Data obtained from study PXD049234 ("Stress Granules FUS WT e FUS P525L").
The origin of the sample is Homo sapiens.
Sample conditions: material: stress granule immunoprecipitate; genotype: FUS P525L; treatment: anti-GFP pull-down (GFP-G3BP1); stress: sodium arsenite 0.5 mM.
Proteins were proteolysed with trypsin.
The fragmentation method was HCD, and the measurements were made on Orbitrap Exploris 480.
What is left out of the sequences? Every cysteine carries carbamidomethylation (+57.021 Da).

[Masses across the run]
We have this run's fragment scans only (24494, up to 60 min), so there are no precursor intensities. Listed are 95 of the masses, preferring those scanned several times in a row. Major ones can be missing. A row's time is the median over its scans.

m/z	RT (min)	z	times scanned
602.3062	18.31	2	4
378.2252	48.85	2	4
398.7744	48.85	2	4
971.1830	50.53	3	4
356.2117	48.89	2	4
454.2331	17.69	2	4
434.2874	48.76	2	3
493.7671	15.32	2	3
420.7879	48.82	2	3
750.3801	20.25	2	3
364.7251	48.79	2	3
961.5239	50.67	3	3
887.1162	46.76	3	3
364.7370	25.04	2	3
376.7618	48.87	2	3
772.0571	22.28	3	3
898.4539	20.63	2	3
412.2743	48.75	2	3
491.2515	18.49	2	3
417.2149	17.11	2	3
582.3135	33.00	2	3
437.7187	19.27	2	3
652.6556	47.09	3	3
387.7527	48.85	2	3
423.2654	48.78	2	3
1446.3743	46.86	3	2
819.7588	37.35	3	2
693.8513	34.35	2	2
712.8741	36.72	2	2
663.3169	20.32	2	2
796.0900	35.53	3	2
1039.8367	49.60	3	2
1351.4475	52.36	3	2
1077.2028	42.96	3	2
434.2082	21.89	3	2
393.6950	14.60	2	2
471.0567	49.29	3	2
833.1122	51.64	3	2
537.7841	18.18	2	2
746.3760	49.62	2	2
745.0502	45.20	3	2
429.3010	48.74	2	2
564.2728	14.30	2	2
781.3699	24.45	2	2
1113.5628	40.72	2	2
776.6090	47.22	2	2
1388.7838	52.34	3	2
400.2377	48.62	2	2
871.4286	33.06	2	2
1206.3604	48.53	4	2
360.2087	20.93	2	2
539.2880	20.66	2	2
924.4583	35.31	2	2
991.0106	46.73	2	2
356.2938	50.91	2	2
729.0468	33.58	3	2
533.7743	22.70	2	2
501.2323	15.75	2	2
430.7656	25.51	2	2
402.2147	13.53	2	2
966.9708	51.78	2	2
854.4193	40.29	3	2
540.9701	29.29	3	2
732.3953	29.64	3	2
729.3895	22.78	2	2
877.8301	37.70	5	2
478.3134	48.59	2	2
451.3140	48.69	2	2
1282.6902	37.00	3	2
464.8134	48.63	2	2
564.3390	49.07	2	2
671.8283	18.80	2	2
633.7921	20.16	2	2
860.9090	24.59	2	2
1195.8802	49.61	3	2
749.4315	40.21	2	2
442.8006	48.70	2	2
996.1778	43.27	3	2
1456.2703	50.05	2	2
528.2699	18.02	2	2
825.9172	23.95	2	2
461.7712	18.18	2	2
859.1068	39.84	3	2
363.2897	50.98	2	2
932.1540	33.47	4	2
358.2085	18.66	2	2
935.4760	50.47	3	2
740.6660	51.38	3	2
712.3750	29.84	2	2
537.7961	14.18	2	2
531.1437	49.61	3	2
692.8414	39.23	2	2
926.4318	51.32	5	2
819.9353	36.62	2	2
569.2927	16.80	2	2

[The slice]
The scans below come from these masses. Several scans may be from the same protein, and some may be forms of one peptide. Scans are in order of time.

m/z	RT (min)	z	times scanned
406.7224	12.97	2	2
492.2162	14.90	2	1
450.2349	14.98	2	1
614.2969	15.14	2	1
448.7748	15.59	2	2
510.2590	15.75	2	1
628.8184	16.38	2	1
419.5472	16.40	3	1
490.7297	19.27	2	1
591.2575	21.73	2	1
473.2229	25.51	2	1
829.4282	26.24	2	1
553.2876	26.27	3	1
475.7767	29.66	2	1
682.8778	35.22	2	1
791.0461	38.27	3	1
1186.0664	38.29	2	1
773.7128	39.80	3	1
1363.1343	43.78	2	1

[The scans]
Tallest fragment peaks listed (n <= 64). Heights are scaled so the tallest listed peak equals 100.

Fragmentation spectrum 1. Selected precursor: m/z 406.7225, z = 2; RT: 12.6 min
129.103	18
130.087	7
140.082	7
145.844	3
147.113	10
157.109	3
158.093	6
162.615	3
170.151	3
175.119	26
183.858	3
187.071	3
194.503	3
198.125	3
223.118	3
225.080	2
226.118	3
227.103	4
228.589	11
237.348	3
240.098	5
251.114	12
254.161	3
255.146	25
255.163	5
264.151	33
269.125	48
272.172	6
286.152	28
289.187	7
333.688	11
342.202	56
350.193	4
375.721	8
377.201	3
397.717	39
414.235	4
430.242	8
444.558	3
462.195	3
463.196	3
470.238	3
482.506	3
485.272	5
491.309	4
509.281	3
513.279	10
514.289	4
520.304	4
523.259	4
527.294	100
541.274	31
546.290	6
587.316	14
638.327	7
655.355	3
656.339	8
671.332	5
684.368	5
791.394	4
Fragment annotation: 157.11: y1-H2O+, 158.09: y1-NH3+, 175.12: y1+, 254.16: y2-H2O+, 255.15: y2-NH3+, 264.15: y5++, 269.13: b2-NH3+, 272.17: y2+, 286.15: b2+, 333.69: y6-NH3++, 342.20: y6++, 397.72: precursor-H2O++, 430.24: y4+, 470.24: b4+, 509.28: y5-H2O+, 513.28: a5+, 523.26: b5-H2O+, 527.29: y5+, 541.27: b5+, 638.33: b6+
Best candidate: ERPSAPR
Probability: 99%

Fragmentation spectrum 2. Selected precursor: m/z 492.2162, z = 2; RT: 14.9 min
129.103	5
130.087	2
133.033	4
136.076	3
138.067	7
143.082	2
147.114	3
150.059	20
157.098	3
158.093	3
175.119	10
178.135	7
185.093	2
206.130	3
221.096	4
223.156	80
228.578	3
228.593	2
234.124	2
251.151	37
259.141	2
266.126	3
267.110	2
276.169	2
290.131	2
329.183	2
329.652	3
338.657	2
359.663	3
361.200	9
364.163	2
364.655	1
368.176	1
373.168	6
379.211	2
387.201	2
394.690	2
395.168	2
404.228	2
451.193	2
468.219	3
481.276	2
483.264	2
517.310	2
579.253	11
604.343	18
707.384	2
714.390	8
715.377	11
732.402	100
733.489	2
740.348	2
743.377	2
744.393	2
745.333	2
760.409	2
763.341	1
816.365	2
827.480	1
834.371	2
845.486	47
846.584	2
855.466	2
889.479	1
Fragment annotation: 150.06: y1+, 157.10: a2+, 185.09: b2+, 221.10: y2+, 290.13: b5++, 329.65: b6-H2O++, 338.66: b6++, 373.17: b7-H2O++, 451.19: b4+, 579.25: b5+, 745.33: b7-H2O+, 763.34: b7+, 816.37: b8-H2O+, 834.37: b8+
Best candidate: SPEHQPSAM
Probability: 80%
Lower-ranked matches: something else (20%)

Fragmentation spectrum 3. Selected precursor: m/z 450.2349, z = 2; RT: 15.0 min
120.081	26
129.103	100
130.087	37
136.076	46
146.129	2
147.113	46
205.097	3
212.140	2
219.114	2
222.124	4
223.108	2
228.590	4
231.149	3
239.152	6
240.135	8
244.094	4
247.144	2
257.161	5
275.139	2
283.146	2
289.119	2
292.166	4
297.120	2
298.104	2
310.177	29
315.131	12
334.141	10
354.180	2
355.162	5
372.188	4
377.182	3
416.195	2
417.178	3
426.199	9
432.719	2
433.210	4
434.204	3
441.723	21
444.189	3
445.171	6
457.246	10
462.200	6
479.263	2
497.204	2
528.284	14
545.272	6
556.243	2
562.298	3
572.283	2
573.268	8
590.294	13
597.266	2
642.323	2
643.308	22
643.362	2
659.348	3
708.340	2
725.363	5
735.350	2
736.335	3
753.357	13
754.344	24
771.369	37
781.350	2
Fragment annotation: 120.08: F immonium, 129.10: y1-H2O+, 130.09: y1-NH3+, 136.08: Y immonium, 147.11: y1+, 219.11: int(AF), 239.15: b2-H2O+, 240.14: b2-NH3+, 244.09: int(QD), 257.16: b2+, 292.17: y2-H2O+, 310.18: y2+, 315.13: int(QDA), 334.14: int(DAF), 354.18: b3-H2O+, 355.16: b3-NH3+, 372.19: b3+, 377.18: b6++, 426.20: b4-NH3+, 441.72: precursor-NH3++, 457.25: y3+, 462.20: int(QDAF), 497.20: int(DAFY), 528.28: y4+, 562.30: a5+, 572.28: b5-H2O+, 573.27: b5-NH3+, 590.29: b5+, 643.31: y5+, 725.36: a6+, 735.35: b6-H2O+, 736.34: b6-NH3+, 753.36: b6+, 754.34: y6-NH3+, 771.37: y6+
Best candidate: KQDAFYK
Probability: 99%

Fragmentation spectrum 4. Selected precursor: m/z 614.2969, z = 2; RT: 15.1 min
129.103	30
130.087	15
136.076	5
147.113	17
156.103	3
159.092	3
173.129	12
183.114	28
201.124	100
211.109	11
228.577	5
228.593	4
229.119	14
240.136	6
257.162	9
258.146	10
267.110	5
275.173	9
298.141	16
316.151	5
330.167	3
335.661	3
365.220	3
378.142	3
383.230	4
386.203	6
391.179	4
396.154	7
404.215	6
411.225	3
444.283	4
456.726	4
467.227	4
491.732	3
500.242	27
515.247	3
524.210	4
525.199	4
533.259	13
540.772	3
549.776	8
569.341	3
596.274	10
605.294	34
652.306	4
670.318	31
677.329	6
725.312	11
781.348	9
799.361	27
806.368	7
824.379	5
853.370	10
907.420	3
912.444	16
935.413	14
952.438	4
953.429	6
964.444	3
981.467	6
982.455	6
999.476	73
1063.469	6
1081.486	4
Fragment annotation: 129.10: y1-H2O+, 130.09: y1-NH3+, 147.11: y1+, 201.12: a2+, 211.11: b2-H2O+, 229.12: b2+, 257.16: y2-H2O+, 258.15: y2-NH3+, 267.11: int(EH), 275.17: y2+, 298.14: b3-H2O+, 316.15: b3+, 330.17: int(SLE), 335.66: y5++, 378.14: int(EHE-H2O), 386.20: y3-H2O+, 391.18: y6-H2O++, 396.15: int(EHE), 404.22: y3+, 411.23: b4-H2O+, 456.73: y7++, 467.23: int(SLEH), 491.73: y8-NH3++, 500.24: y8++, 515.25: y4-H2O+, 524.21: int(HEEQ), 525.20: int(EHEE), 533.26: y4+, 540.77: y9-H2O++, 549.78: y9++, 605.29: precursor-H2O++, 652.31: y5-H2O+, 670.32: y5+, 677.33: b6-H2O+, 781.35: y6-H2O+, 799.36: y6+, 806.37: b7-H2O+, 824.38: b7+, 912.44: y7+, 935.41: b8-H2O+, 953.43: b8+, 981.47: y8-H2O+, 982.46: y8-NH3+, 999.48: y8+, 1063.47: b9-H2O+, 1081.49: b9+
Best candidate: EVSLEHEEQK
Probability: 99%

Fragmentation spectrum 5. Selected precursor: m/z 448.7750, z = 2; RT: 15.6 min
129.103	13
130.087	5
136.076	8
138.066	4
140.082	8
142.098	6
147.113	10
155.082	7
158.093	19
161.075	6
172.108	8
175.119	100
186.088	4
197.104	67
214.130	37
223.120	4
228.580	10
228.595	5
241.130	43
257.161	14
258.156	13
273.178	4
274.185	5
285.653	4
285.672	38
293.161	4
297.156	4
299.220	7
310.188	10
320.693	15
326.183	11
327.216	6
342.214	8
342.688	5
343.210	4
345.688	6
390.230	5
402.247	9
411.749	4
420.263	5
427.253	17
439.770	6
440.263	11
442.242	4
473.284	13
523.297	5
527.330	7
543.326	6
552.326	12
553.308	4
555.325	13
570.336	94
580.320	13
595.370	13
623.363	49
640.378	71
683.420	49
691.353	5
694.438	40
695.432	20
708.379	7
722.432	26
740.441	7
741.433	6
Fragment annotation: 158.09: y1-NH3+, 175.12: y1+, 197.10: b2-NH3+, 214.13: b2+, 257.16: y2-NH3+, 274.19: y2+, 285.67: y6++, 297.16: int(PAGA), 299.22: a3+, 310.19: b3-NH3+, 327.22: b3+, 342.21: y7++, 402.25: y4+, 411.75: y8-NH3++, 420.26: y8++, 439.77: precursor-H2O++, 440.26: precursor-NH3++, 473.28: y5+, 552.33: b6+, 553.31: y6-NH3+, 570.34: y6+, 595.37: a7+, 623.36: b7+, 683.42: y7+, 694.44: a8+, 722.43: b8+
Best candidate: GRLPAGAVR
Probability: 99%

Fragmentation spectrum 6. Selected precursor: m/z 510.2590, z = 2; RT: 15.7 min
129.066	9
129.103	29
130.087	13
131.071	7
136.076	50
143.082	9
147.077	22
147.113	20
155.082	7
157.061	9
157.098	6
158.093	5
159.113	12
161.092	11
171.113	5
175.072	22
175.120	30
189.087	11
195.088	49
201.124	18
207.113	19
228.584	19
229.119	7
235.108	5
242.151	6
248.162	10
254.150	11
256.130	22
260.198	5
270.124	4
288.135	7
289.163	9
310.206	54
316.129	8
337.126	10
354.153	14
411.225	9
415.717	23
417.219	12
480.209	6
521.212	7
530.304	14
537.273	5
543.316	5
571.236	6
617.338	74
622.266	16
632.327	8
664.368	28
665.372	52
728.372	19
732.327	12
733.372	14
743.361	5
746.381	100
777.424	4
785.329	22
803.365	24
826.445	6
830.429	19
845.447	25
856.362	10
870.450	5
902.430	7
Fragment annotation: 147.08: a2+, 157.06: b2-H2O+, 158.09: y1-NH3+, 175.07: b2+, 175.12: y1+, 256.13: b3-H2O+, 289.16: y2+, 417.22: y3+, 530.30: y4+, 617.34: y5+, 728.37: y6-H2O+, 746.38: y6+, 845.45: y7+
Best candidate: SSVESLQNR
Probability: 99%

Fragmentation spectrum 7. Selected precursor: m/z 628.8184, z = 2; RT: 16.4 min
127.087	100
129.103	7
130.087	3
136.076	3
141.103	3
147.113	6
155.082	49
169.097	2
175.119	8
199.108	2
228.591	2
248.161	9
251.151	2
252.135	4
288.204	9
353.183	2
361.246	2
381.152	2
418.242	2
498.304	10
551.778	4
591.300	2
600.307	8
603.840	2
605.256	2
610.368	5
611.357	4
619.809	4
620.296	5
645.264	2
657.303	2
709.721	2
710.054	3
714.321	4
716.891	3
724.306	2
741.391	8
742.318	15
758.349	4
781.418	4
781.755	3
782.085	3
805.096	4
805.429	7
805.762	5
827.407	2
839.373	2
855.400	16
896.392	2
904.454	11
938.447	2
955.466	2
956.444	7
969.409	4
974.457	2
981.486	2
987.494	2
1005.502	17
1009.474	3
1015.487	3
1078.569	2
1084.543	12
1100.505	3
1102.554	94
Fragment annotation: 127.09: a2+, 129.10: y1-H2O+, 130.09: y1-NH3+, 136.08: Y immonium, 147.11: y1+, 155.08: b2+, 199.11: int(PT), 248.16: y2+, 251.15: int(HI), 252.14: b3+, 353.18: b4+, 361.25: y3+, 381.15: int(NEH), 498.30: y4+, 551.78: y9++, 591.30: y10-H2O++, 600.31: y10++, 605.26: int(PTYNE), 619.81: precursor-H2O++, 741.39: y6+, 742.32: int(PTYNEH), 896.39: b8+, 904.45: y7+, 981.49: a9+, 987.49: y8-H2O+, 1005.50: y8+, 1009.47: b9+, 1084.54: y9-H2O+, 1102.55: y9+
Best candidate: GPPTYNEHITK
Probability: 99%

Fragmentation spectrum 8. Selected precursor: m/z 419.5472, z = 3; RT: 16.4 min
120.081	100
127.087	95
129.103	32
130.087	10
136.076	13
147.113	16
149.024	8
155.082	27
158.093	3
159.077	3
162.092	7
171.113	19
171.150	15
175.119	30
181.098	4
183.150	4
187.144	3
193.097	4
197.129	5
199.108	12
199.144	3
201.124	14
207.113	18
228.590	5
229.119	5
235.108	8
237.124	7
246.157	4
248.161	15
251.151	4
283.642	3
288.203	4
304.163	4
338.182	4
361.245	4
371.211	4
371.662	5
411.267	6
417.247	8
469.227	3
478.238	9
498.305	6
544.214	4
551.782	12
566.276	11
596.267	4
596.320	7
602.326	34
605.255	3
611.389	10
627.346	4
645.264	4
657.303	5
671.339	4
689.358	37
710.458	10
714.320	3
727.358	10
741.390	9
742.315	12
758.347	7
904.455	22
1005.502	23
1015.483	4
The same neutral mass as scan 7, in a different charge state and at about the same time. Recurring here: that scan's y1+, y2+, y3+, y4+, y6+, y7+, y8+ and y9++.
Fragment annotation: 127.09: a2+, 129.10: y1-H2O+, 130.09: y1-NH3+, 136.08: Y immonium, 147.11: y1+, 155.08: b2+, 248.16: y2+, 361.25: y3+, 498.31: y4+, 544.21: int(YNEH), 551.78: y9++, 605.26: int(PTYNE), 627.35: y5+, 741.39: y6+, 742.32: int(PTYNEH), 904.46: y7+, 1005.50: y8+
Best candidate: GPPTYNEHITK
Probability: 99%

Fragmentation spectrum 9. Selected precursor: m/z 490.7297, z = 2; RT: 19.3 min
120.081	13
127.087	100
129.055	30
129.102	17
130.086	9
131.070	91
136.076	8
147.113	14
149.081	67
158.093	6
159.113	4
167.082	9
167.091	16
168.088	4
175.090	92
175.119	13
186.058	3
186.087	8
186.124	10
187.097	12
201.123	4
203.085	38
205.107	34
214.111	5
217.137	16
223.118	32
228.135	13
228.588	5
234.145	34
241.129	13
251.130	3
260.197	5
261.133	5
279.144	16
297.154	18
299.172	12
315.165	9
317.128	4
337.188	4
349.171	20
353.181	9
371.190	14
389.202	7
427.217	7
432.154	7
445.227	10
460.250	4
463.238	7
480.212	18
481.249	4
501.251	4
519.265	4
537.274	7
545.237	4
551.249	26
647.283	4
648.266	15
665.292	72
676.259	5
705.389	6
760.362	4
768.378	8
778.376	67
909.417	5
Fragment annotation: 129.10: y1-H2O+, 130.09: y1-NH3+, 147.11: y1+, 175.09: a2+, 203.09: b2+, 234.15: y2+, 299.17: int(INA), 317.13: int(NAM), 349.17: y3+, 432.15: int(NAMD), 480.21: y4+, 501.25: b5+, 551.25: y5+, 647.28: y6-H2O+, 648.27: y6-NH3+, 665.29: y6+, 760.36: y7-H2O+, 778.38: y7+, 909.42: y8+
Best candidate: AMINAMDSK
Probability: 99%

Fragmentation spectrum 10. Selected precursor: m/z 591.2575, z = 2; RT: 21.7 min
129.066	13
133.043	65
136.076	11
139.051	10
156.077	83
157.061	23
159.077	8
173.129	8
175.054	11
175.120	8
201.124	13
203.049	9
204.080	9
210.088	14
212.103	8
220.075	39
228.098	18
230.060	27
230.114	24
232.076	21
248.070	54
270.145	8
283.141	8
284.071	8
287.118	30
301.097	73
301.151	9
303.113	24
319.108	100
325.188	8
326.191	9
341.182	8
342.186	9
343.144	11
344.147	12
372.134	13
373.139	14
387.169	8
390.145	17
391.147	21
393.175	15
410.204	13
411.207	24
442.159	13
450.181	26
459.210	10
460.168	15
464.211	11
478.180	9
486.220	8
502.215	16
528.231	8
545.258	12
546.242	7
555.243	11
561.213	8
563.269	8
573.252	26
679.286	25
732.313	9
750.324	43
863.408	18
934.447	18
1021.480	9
Fragment annotation: 133.04: a1+, 136.08: Y immonium, 156.08: y1+, 159.08: int(SA), 212.10: int(TQ-H2O), 220.08: a2+, 230.06: b2-H2O+, 230.11: int(TQ), 248.07: b2+, 283.14: int(ATQ-H2O), 287.12: y2+, 301.10: b3-H2O+, 301.15: int(ATQ), 319.11: b3+, 393.18: int(TQY), 450.18: y3+, 459.21: y8-NH3++, 464.21: int(ATQY), 561.21: y4-NH3+, 679.29: y5+, 732.31: y6-H2O+, 750.32: y6+, 863.41: y7+, 934.45: y8+, 1021.48: y9+
Best candidate: CSALATQYMH
Probability: 99%

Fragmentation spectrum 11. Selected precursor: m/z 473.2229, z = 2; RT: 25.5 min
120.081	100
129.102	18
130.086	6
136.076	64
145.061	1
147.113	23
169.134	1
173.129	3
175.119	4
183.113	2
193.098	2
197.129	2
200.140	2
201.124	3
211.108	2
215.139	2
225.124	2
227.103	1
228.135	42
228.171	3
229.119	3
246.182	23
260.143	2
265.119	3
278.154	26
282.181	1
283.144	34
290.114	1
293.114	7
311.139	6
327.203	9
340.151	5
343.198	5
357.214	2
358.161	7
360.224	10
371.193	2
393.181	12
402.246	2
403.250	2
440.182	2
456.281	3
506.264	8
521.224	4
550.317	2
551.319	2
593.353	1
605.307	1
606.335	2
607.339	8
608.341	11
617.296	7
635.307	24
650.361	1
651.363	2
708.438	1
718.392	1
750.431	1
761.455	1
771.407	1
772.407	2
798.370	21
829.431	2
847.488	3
Fragment annotation: 120.08: F immonium, 129.10: y1-H2O+, 130.09: y1-NH3+, 136.08: Y immonium, 147.11: y1+, 201.12: int(ID-CO), 229.12: int(ID), 260.14: y2-H2O+, 265.12: int(YE-CO), 278.15: y2+, 283.14: a2+, 293.11: int(YE), 311.14: b2+, 340.15: int(EID-H2O), 358.16: int(EID), 393.18: y3+, 440.18: b3+, 506.26: y4+, 521.22: int(YEID), 617.30: y5-H2O+, 635.31: y5+, 798.37: y6+
Best candidate: FYEIDMK
Probability: 99%

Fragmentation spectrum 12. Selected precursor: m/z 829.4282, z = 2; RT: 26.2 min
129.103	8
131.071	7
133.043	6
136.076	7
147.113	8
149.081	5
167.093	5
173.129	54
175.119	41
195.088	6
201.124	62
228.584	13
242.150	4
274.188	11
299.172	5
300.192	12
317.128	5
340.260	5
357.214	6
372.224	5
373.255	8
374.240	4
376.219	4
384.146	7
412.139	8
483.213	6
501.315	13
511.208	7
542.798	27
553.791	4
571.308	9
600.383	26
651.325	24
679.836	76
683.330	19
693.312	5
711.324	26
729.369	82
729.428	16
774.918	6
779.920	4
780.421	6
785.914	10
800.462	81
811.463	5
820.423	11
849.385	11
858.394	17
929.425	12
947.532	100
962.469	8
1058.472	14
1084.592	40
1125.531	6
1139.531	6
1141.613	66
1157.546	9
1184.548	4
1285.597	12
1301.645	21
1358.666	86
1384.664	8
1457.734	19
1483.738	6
Fragment annotation: 133.04: C(cam) immonium, 167.09: int(GH-CO), 173.13: a2+, 175.12: y1+, 195.09: int(GH), 201.12: b2+, 274.19: y2+, 300.19: b3+, 317.13: int(VGC), 357.21: b4+, 373.26: y3+, 412.14: int(GCGH), 501.32: y4+, 542.80: y9++, 571.31: y10++, 600.38: y5+, 651.33: y11++, 679.84: y12++, 683.33: a7+, 693.31: b7-H2O+, 711.32: b7+, 729.37: y13++, 729.43: y6+, 785.91: y14++, 800.46: y7+, 820.42: precursor-H2O++, 858.39: b8+, 929.43: b9+, 947.53: y8+, 1058.47: b10+, 1084.59: y9+, 1139.53: b11-H2O+, 1141.61: y10+, 1157.55: b11+, 1285.60: b12+, 1301.65: y11+, 1358.67: y12+, 1384.66: b13+, 1457.73: y13+, 1483.74: b14+
Best candidate: SLVGCGHFAEVQVVR
Probability: 99%

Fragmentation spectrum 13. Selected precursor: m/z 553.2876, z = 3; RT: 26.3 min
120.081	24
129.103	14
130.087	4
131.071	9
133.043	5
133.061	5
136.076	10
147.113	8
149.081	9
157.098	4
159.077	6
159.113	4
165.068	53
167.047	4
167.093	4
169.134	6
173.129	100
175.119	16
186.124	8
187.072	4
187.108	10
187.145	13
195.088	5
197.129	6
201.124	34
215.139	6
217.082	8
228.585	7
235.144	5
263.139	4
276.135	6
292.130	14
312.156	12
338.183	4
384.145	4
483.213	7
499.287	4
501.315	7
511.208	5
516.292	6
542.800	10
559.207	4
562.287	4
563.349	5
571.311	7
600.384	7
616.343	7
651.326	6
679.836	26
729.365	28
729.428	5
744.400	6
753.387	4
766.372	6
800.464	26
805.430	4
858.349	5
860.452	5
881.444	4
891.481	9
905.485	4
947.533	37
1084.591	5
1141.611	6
The same neutral mass as scan 12, in a different charge state and at about the same time. Recurring here: scan 12's y8+, y9+, y9++, y10+, y10++, y11++, y12++ and y13++.
Fragment annotation: 120.08: F immonium, 129.10: int(VG-CO), 133.04: C(cam) immonium, 157.10: int(VG), 167.09: int(GH-CO), 173.13: a2+, 175.12: y1+, 195.09: int(GH), 201.12: b2+, 501.32: y4+, 542.80: y9++, 571.31: y10++, 600.38: y5+, 651.33: y11++, 679.84: y12++, 729.37: y13++, 729.43: y6+, 800.46: y7+, 947.53: y8+, 1084.59: y9+, 1141.61: y10+
Best candidate: SLVGCGHFAEVQVVR
Probability: 99%

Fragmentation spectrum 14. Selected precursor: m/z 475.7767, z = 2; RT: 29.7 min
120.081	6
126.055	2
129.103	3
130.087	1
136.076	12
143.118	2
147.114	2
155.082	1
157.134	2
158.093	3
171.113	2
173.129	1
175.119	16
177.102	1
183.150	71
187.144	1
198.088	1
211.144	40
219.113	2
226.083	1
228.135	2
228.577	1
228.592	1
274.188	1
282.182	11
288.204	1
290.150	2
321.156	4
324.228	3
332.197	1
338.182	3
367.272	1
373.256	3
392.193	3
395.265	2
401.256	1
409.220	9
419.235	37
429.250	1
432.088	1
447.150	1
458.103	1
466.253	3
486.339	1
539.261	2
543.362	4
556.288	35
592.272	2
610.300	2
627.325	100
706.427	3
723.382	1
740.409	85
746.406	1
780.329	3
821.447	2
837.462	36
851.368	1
Fragment annotation: 120.08: F immonium, 136.08: Y immonium, 158.09: y1-NH3+, 175.12: y1+, 183.15: a2+, 211.14: b2+, 219.11: int(AF), 282.18: int(PLA), 290.15: int(AFA), 321.16: y2-NH3+, 324.23: b3+, 332.20: int(LAF), 338.18: y2+, 367.27: a4+, 392.19: y3-NH3+, 395.27: b4+, 409.22: y3+, 419.24: y7++, 429.25: int(PLAF), 539.26: y4-NH3+, 556.29: y4+, 610.30: y5-NH3+, 627.33: y5+, 723.38: y6-NH3+, 740.41: y6+, 837.46: y7+
Best candidate: LPLAFAYR
Probability: 99%

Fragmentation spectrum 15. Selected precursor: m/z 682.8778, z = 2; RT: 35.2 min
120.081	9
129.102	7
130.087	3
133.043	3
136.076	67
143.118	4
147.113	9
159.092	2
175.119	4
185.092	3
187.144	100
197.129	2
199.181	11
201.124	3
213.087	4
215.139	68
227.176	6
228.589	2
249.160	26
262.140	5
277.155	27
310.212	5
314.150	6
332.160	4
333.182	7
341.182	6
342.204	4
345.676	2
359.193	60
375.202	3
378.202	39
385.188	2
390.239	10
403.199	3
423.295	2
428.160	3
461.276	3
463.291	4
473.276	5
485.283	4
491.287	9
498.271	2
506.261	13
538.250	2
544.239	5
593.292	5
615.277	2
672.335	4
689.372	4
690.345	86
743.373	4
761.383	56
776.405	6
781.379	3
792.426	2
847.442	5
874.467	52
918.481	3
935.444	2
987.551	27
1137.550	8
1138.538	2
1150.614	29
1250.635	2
Fragment annotation: 120.08: F immonium, 129.10: y1-H2O+, 130.09: y1-NH3+, 136.08: Y immonium, 147.11: y1+, 185.09: int(PS), 187.14: a2+, 197.13: b2-H2O+, 199.18: int(LL-CO), 213.09: int(PD), 215.14: b2+, 227.18: int(LL), 249.16: int(LY-CO), 262.14: y2+, 277.16: int(LY), 314.15: int(PSF-H2O), 332.16: int(PSF), 341.18: y3-H2O+, 345.68: y6++, 359.19: y3+, 378.20: b3+, 390.24: int(LYL), 403.20: int(APSF), 461.28: int(YLLA), 463.29: a4+, 473.28: b4-H2O+, 491.29: b4+, 506.26: y4+, 544.24: int(PSFPD), 593.29: y5+, 672.34: y6-H2O+, 690.35: y6+, 743.37: y7-H2O+, 761.38: y7+, 874.47: y8+, 987.55: y9+, 1150.61: y10+
Best candidate: TLYLLAPSFPDK
Probability: 99%

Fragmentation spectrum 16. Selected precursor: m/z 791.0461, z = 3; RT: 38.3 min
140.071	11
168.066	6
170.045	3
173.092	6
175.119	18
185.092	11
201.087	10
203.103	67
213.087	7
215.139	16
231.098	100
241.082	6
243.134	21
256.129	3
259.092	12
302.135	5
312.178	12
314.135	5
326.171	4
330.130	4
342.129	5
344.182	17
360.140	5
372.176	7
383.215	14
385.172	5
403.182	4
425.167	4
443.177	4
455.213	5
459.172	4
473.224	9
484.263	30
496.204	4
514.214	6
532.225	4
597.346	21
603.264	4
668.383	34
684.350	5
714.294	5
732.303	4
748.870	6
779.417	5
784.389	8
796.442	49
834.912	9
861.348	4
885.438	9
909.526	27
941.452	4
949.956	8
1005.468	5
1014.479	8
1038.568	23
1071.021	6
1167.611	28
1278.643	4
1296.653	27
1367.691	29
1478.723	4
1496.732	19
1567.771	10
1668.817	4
Fragment annotation: 173.09: int(TA), 175.12: y1+, 201.09: int(AE), 203.10: a2+, 213.09: b2-H2O+, 215.14: int(LT), 231.10: b2+, 241.08: int(EE-H2O), 243.13: int(EL), 259.09: int(EE), 302.14: int(TAE), 312.18: y2+, 326.17: b3-H2O+, 330.13: int(EAE), 342.13: int(EET-H2O), 344.18: b3+, 360.14: int(EET), 372.18: int(ELE), 383.22: y3+, 403.18: int(ETTA), 455.21: b4-H2O+, 459.17: int(EAEE), 473.22: b4+, 484.26: y4+, 597.35: y5+, 668.38: y6+, 684.35: y12++, 748.87: y13++, 779.42: y7-NH3+, 784.39: y14++, 796.44: y7+, 834.91: y15++, 885.44: y16++, 909.53: y8+, 941.45: y17-NH3++, 949.96: y17++, 1005.47: y18-H2O++, 1014.48: y18++, 1038.57: y9+, 1071.02: y19++, 1167.61: y10+, 1278.64: y11-H2O+, 1296.65: y11+, 1367.69: y12+, 1478.72: y13-H2O+, 1496.73: y13+, 1567.77: y14+, 1668.82: y15+
Best candidate: TELEETTAEAEEEIQALTAHR
Probability: 99%

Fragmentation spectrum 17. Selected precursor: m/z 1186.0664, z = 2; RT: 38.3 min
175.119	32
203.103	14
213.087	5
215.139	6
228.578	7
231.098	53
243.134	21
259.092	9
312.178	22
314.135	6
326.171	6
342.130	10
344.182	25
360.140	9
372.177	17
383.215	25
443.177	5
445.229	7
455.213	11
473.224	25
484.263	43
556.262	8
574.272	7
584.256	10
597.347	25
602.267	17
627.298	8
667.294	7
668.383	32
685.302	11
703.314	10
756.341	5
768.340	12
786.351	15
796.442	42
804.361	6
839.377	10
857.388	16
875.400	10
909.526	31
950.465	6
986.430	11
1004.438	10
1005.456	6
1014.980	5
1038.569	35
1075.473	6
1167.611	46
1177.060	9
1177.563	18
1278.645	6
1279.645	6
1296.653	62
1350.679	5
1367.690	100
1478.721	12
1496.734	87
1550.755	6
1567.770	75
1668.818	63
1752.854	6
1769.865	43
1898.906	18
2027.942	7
The same neutral mass as scan 16, in a different charge state and at about the same time. The peaks in common include that scan's y8+, y9+, y10+, y11+, y12+, y13+, y14+ and y15+.
Fragment annotation: 175.12: y1+, 203.10: a2+, 213.09: b2-H2O+, 215.14: int(LT), 231.10: b2+, 243.13: int(EL), 259.09: int(EE), 312.18: y2+, 326.17: b3-H2O+, 342.13: int(EET-H2O), 344.18: b3+, 360.14: int(EET), 372.18: int(ELE), 383.22: y3+, 445.23: a4+, 455.21: b4-H2O+, 473.22: b4+, 484.26: y4+, 574.27: a5+, 584.26: b5-H2O+, 597.35: y5+, 602.27: b5+, 668.38: y6+, 685.30: b6-H2O+, 703.31: b6+, 786.35: b7-H2O+, 796.44: y7+, 804.36: b7+, 857.39: b8-H2O+, 875.40: b8+, 909.53: y8+, 986.43: b9-H2O+, 1004.44: b9+, 1038.57: y9+, 1075.47: b10+, 1167.61: y10+, 1177.06: precursor-H2O++, 1177.56: precursor-NH3++, 1278.65: y11-H2O+, 1279.65: y11-H2O+ 13C, 1296.65: y11+, 1367.69: y12+, 1478.72: y13-H2O+, 1496.73: y13+, 1550.76: y14-NH3+, 1567.77: y14+, 1668.82: y15+, 1752.85: y16-NH3+, 1769.87: y16+, 1898.91: y17+, 2027.94: y18+
Best candidate: TELEETTAEAEEEIQALTAHR
Probability: 99%

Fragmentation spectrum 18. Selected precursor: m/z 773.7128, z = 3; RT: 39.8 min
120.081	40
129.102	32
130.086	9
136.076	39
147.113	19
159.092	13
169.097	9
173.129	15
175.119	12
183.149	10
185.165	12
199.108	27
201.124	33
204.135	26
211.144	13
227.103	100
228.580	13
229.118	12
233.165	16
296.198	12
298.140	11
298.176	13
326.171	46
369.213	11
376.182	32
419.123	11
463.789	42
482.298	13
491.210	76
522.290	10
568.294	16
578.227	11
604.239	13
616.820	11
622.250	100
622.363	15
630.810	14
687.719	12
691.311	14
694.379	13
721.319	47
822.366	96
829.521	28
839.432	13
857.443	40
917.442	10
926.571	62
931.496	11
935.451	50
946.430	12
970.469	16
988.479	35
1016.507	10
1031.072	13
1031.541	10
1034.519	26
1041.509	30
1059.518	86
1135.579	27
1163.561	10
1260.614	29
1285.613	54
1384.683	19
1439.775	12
Fragment annotation: 129.10: y1-H2O+, 130.09: y1-NH3+, 136.08: Y immonium, 147.11: y1+, 169.10: int(AP), 173.13: int(TV-CO), 183.15: a2+, 199.11: int(TP), 201.12: int(TV), 204.14: y2+, 211.14: b2+, 227.10: int(PE), 229.12: int(EV), 298.14: int(APE), 326.17: int(PEV), 369.21: int(PIGT), 376.18: y4+, 419.12: int(MN[Deamidated]GD), 482.30: b5+, 491.21: y5+, 578.23: int(PDYMA), 604.24: y6-H2O+, 622.25: y6+, 630.81: y12++, 694.38: b7+, 721.32: y7+, 822.37: y8+, 839.43: b8-H2O+, 857.44: b8+, 917.44: y9-H2O+, 935.45: y9+, 970.47: b9-H2O+, 988.48: b9+, 1016.51: y10-H2O+, 1034.52: y10+, 1041.51: b10-H2O+, 1059.52: b10+, 1163.56: y11+, 1260.61: y12+, 1285.61: b12+, 1384.68: b13+
Best candidate: LPIGTPDYMAPEVLTVMN[Deamidated]GDGK
Probability: 98%

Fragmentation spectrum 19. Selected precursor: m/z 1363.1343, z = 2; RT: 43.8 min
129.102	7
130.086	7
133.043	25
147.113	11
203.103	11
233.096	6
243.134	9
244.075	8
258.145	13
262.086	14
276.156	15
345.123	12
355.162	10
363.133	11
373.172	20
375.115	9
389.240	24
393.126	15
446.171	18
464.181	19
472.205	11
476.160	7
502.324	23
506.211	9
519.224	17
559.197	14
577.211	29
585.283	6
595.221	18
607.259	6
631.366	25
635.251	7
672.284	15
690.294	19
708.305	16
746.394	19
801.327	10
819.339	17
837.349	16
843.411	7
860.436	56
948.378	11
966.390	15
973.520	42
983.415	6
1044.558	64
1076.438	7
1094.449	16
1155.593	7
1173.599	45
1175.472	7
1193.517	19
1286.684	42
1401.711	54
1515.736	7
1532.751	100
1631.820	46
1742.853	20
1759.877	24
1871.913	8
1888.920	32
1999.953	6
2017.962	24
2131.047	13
Fragment annotation: 129.10: y1-H2O+, 130.09: y1-NH3+, 133.04: C(cam) immonium, 147.11: y1+, 203.10: b2+, 233.10: int(TM), 243.13: int(LE), 244.08: int(TC-H2O), 258.15: y2-H2O+, 262.09: int(TC), 276.16: y2+, 345.12: b3-H2O+, 363.13: b3+, 375.12: int(CTM-H2O), 389.24: y3+, 393.13: int(CTM), 446.17: b4-H2O+, 464.18: b4+, 472.21: int(LNDE), 502.32: y4+, 506.21: int(CTML), 577.21: b5-H2O+, 595.22: b5+, 631.37: y5+, 690.29: b6-H2O+, 708.31: b6+, 746.39: y6+, 819.34: b7-H2O+, 837.35: b7+, 843.41: y7-NH3+, 860.44: y7+, 948.38: b8-H2O+, 966.39: b8+, 973.52: y8+, 1044.56: y9+, 1076.44: b9-H2O+, 1094.45: b9+, 1155.59: y10-H2O+, 1173.60: y10+, 1193.52: b10+, 1286.68: y11+, 1401.71: y12+, 1515.74: y13-NH3+, 1532.75: y13+, 1631.82: y14+, 1742.85: y15-NH3+, 1759.88: y15+, 1888.92: y16+, 1999.95: y17-H2O+, 2017.96: y17+, 2131.05: y18+
Best candidate: TTCTMLEEQVMDLEALNDELLEK
Probability: 99%

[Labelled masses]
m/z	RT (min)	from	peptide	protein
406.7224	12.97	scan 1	ERPSAPR	NKAP
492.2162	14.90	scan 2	SPEHQPSAM (uncertain)	CIT, if the peptide is right
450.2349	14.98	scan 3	KQDAFYK	CHCHD3
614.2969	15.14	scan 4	EVSLEHEEQK	CIT
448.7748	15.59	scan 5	GRLPAGAVR	CIT
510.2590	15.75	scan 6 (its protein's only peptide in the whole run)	SSVESLQNR	TRAF3 (rests on one peptide)
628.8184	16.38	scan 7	GPPTYNEHITK	CIT
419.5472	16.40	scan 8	GPPTYNEHITK	CIT
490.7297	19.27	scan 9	AMINAMDSK	CIT
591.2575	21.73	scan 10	CSALATQYMH	CHCHD3
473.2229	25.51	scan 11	FYEIDMK	CIT
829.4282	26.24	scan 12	SLVGCGHFAEVQVVR	CIT
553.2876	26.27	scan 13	SLVGCGHFAEVQVVR	CIT
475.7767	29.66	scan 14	LPLAFAYR	CIT
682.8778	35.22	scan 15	TLYLLAPSFPDK	CIT
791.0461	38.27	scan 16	TELEETTAEAEEEIQALTAHR	CIT
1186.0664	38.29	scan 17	TELEETTAEAEEEIQALTAHR	CIT
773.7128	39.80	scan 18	LPIGTPDYMAPEVLTVMN[Deamidated]GDGK	CIT
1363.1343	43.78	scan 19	TTCTMLEEQVMDLEALNDELLEK	CIT

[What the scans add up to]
- Scans 3 and 10: 2 peptides of MICOS complex subunit MIC19 (CHCHD3, Q9NX63). These scans cover residues 136-142 and 204-213 of its 227 residues.
- Scans 4, 5, 7, 8, 9, 11, 12, 13, 14, 15, 16, 17, 18 and 19: 11 peptides of Citron Rho-interacting kinase (CIT, O14578). These scans cover residues 101-115, 256-277, 765-773, 860-869, 909-929, 1017-1039, 1540-1551, 1751-1757, 1828-1835, 1925-1935 and 2004-2012 of its 2027 residues. Scan 2 may belong here too.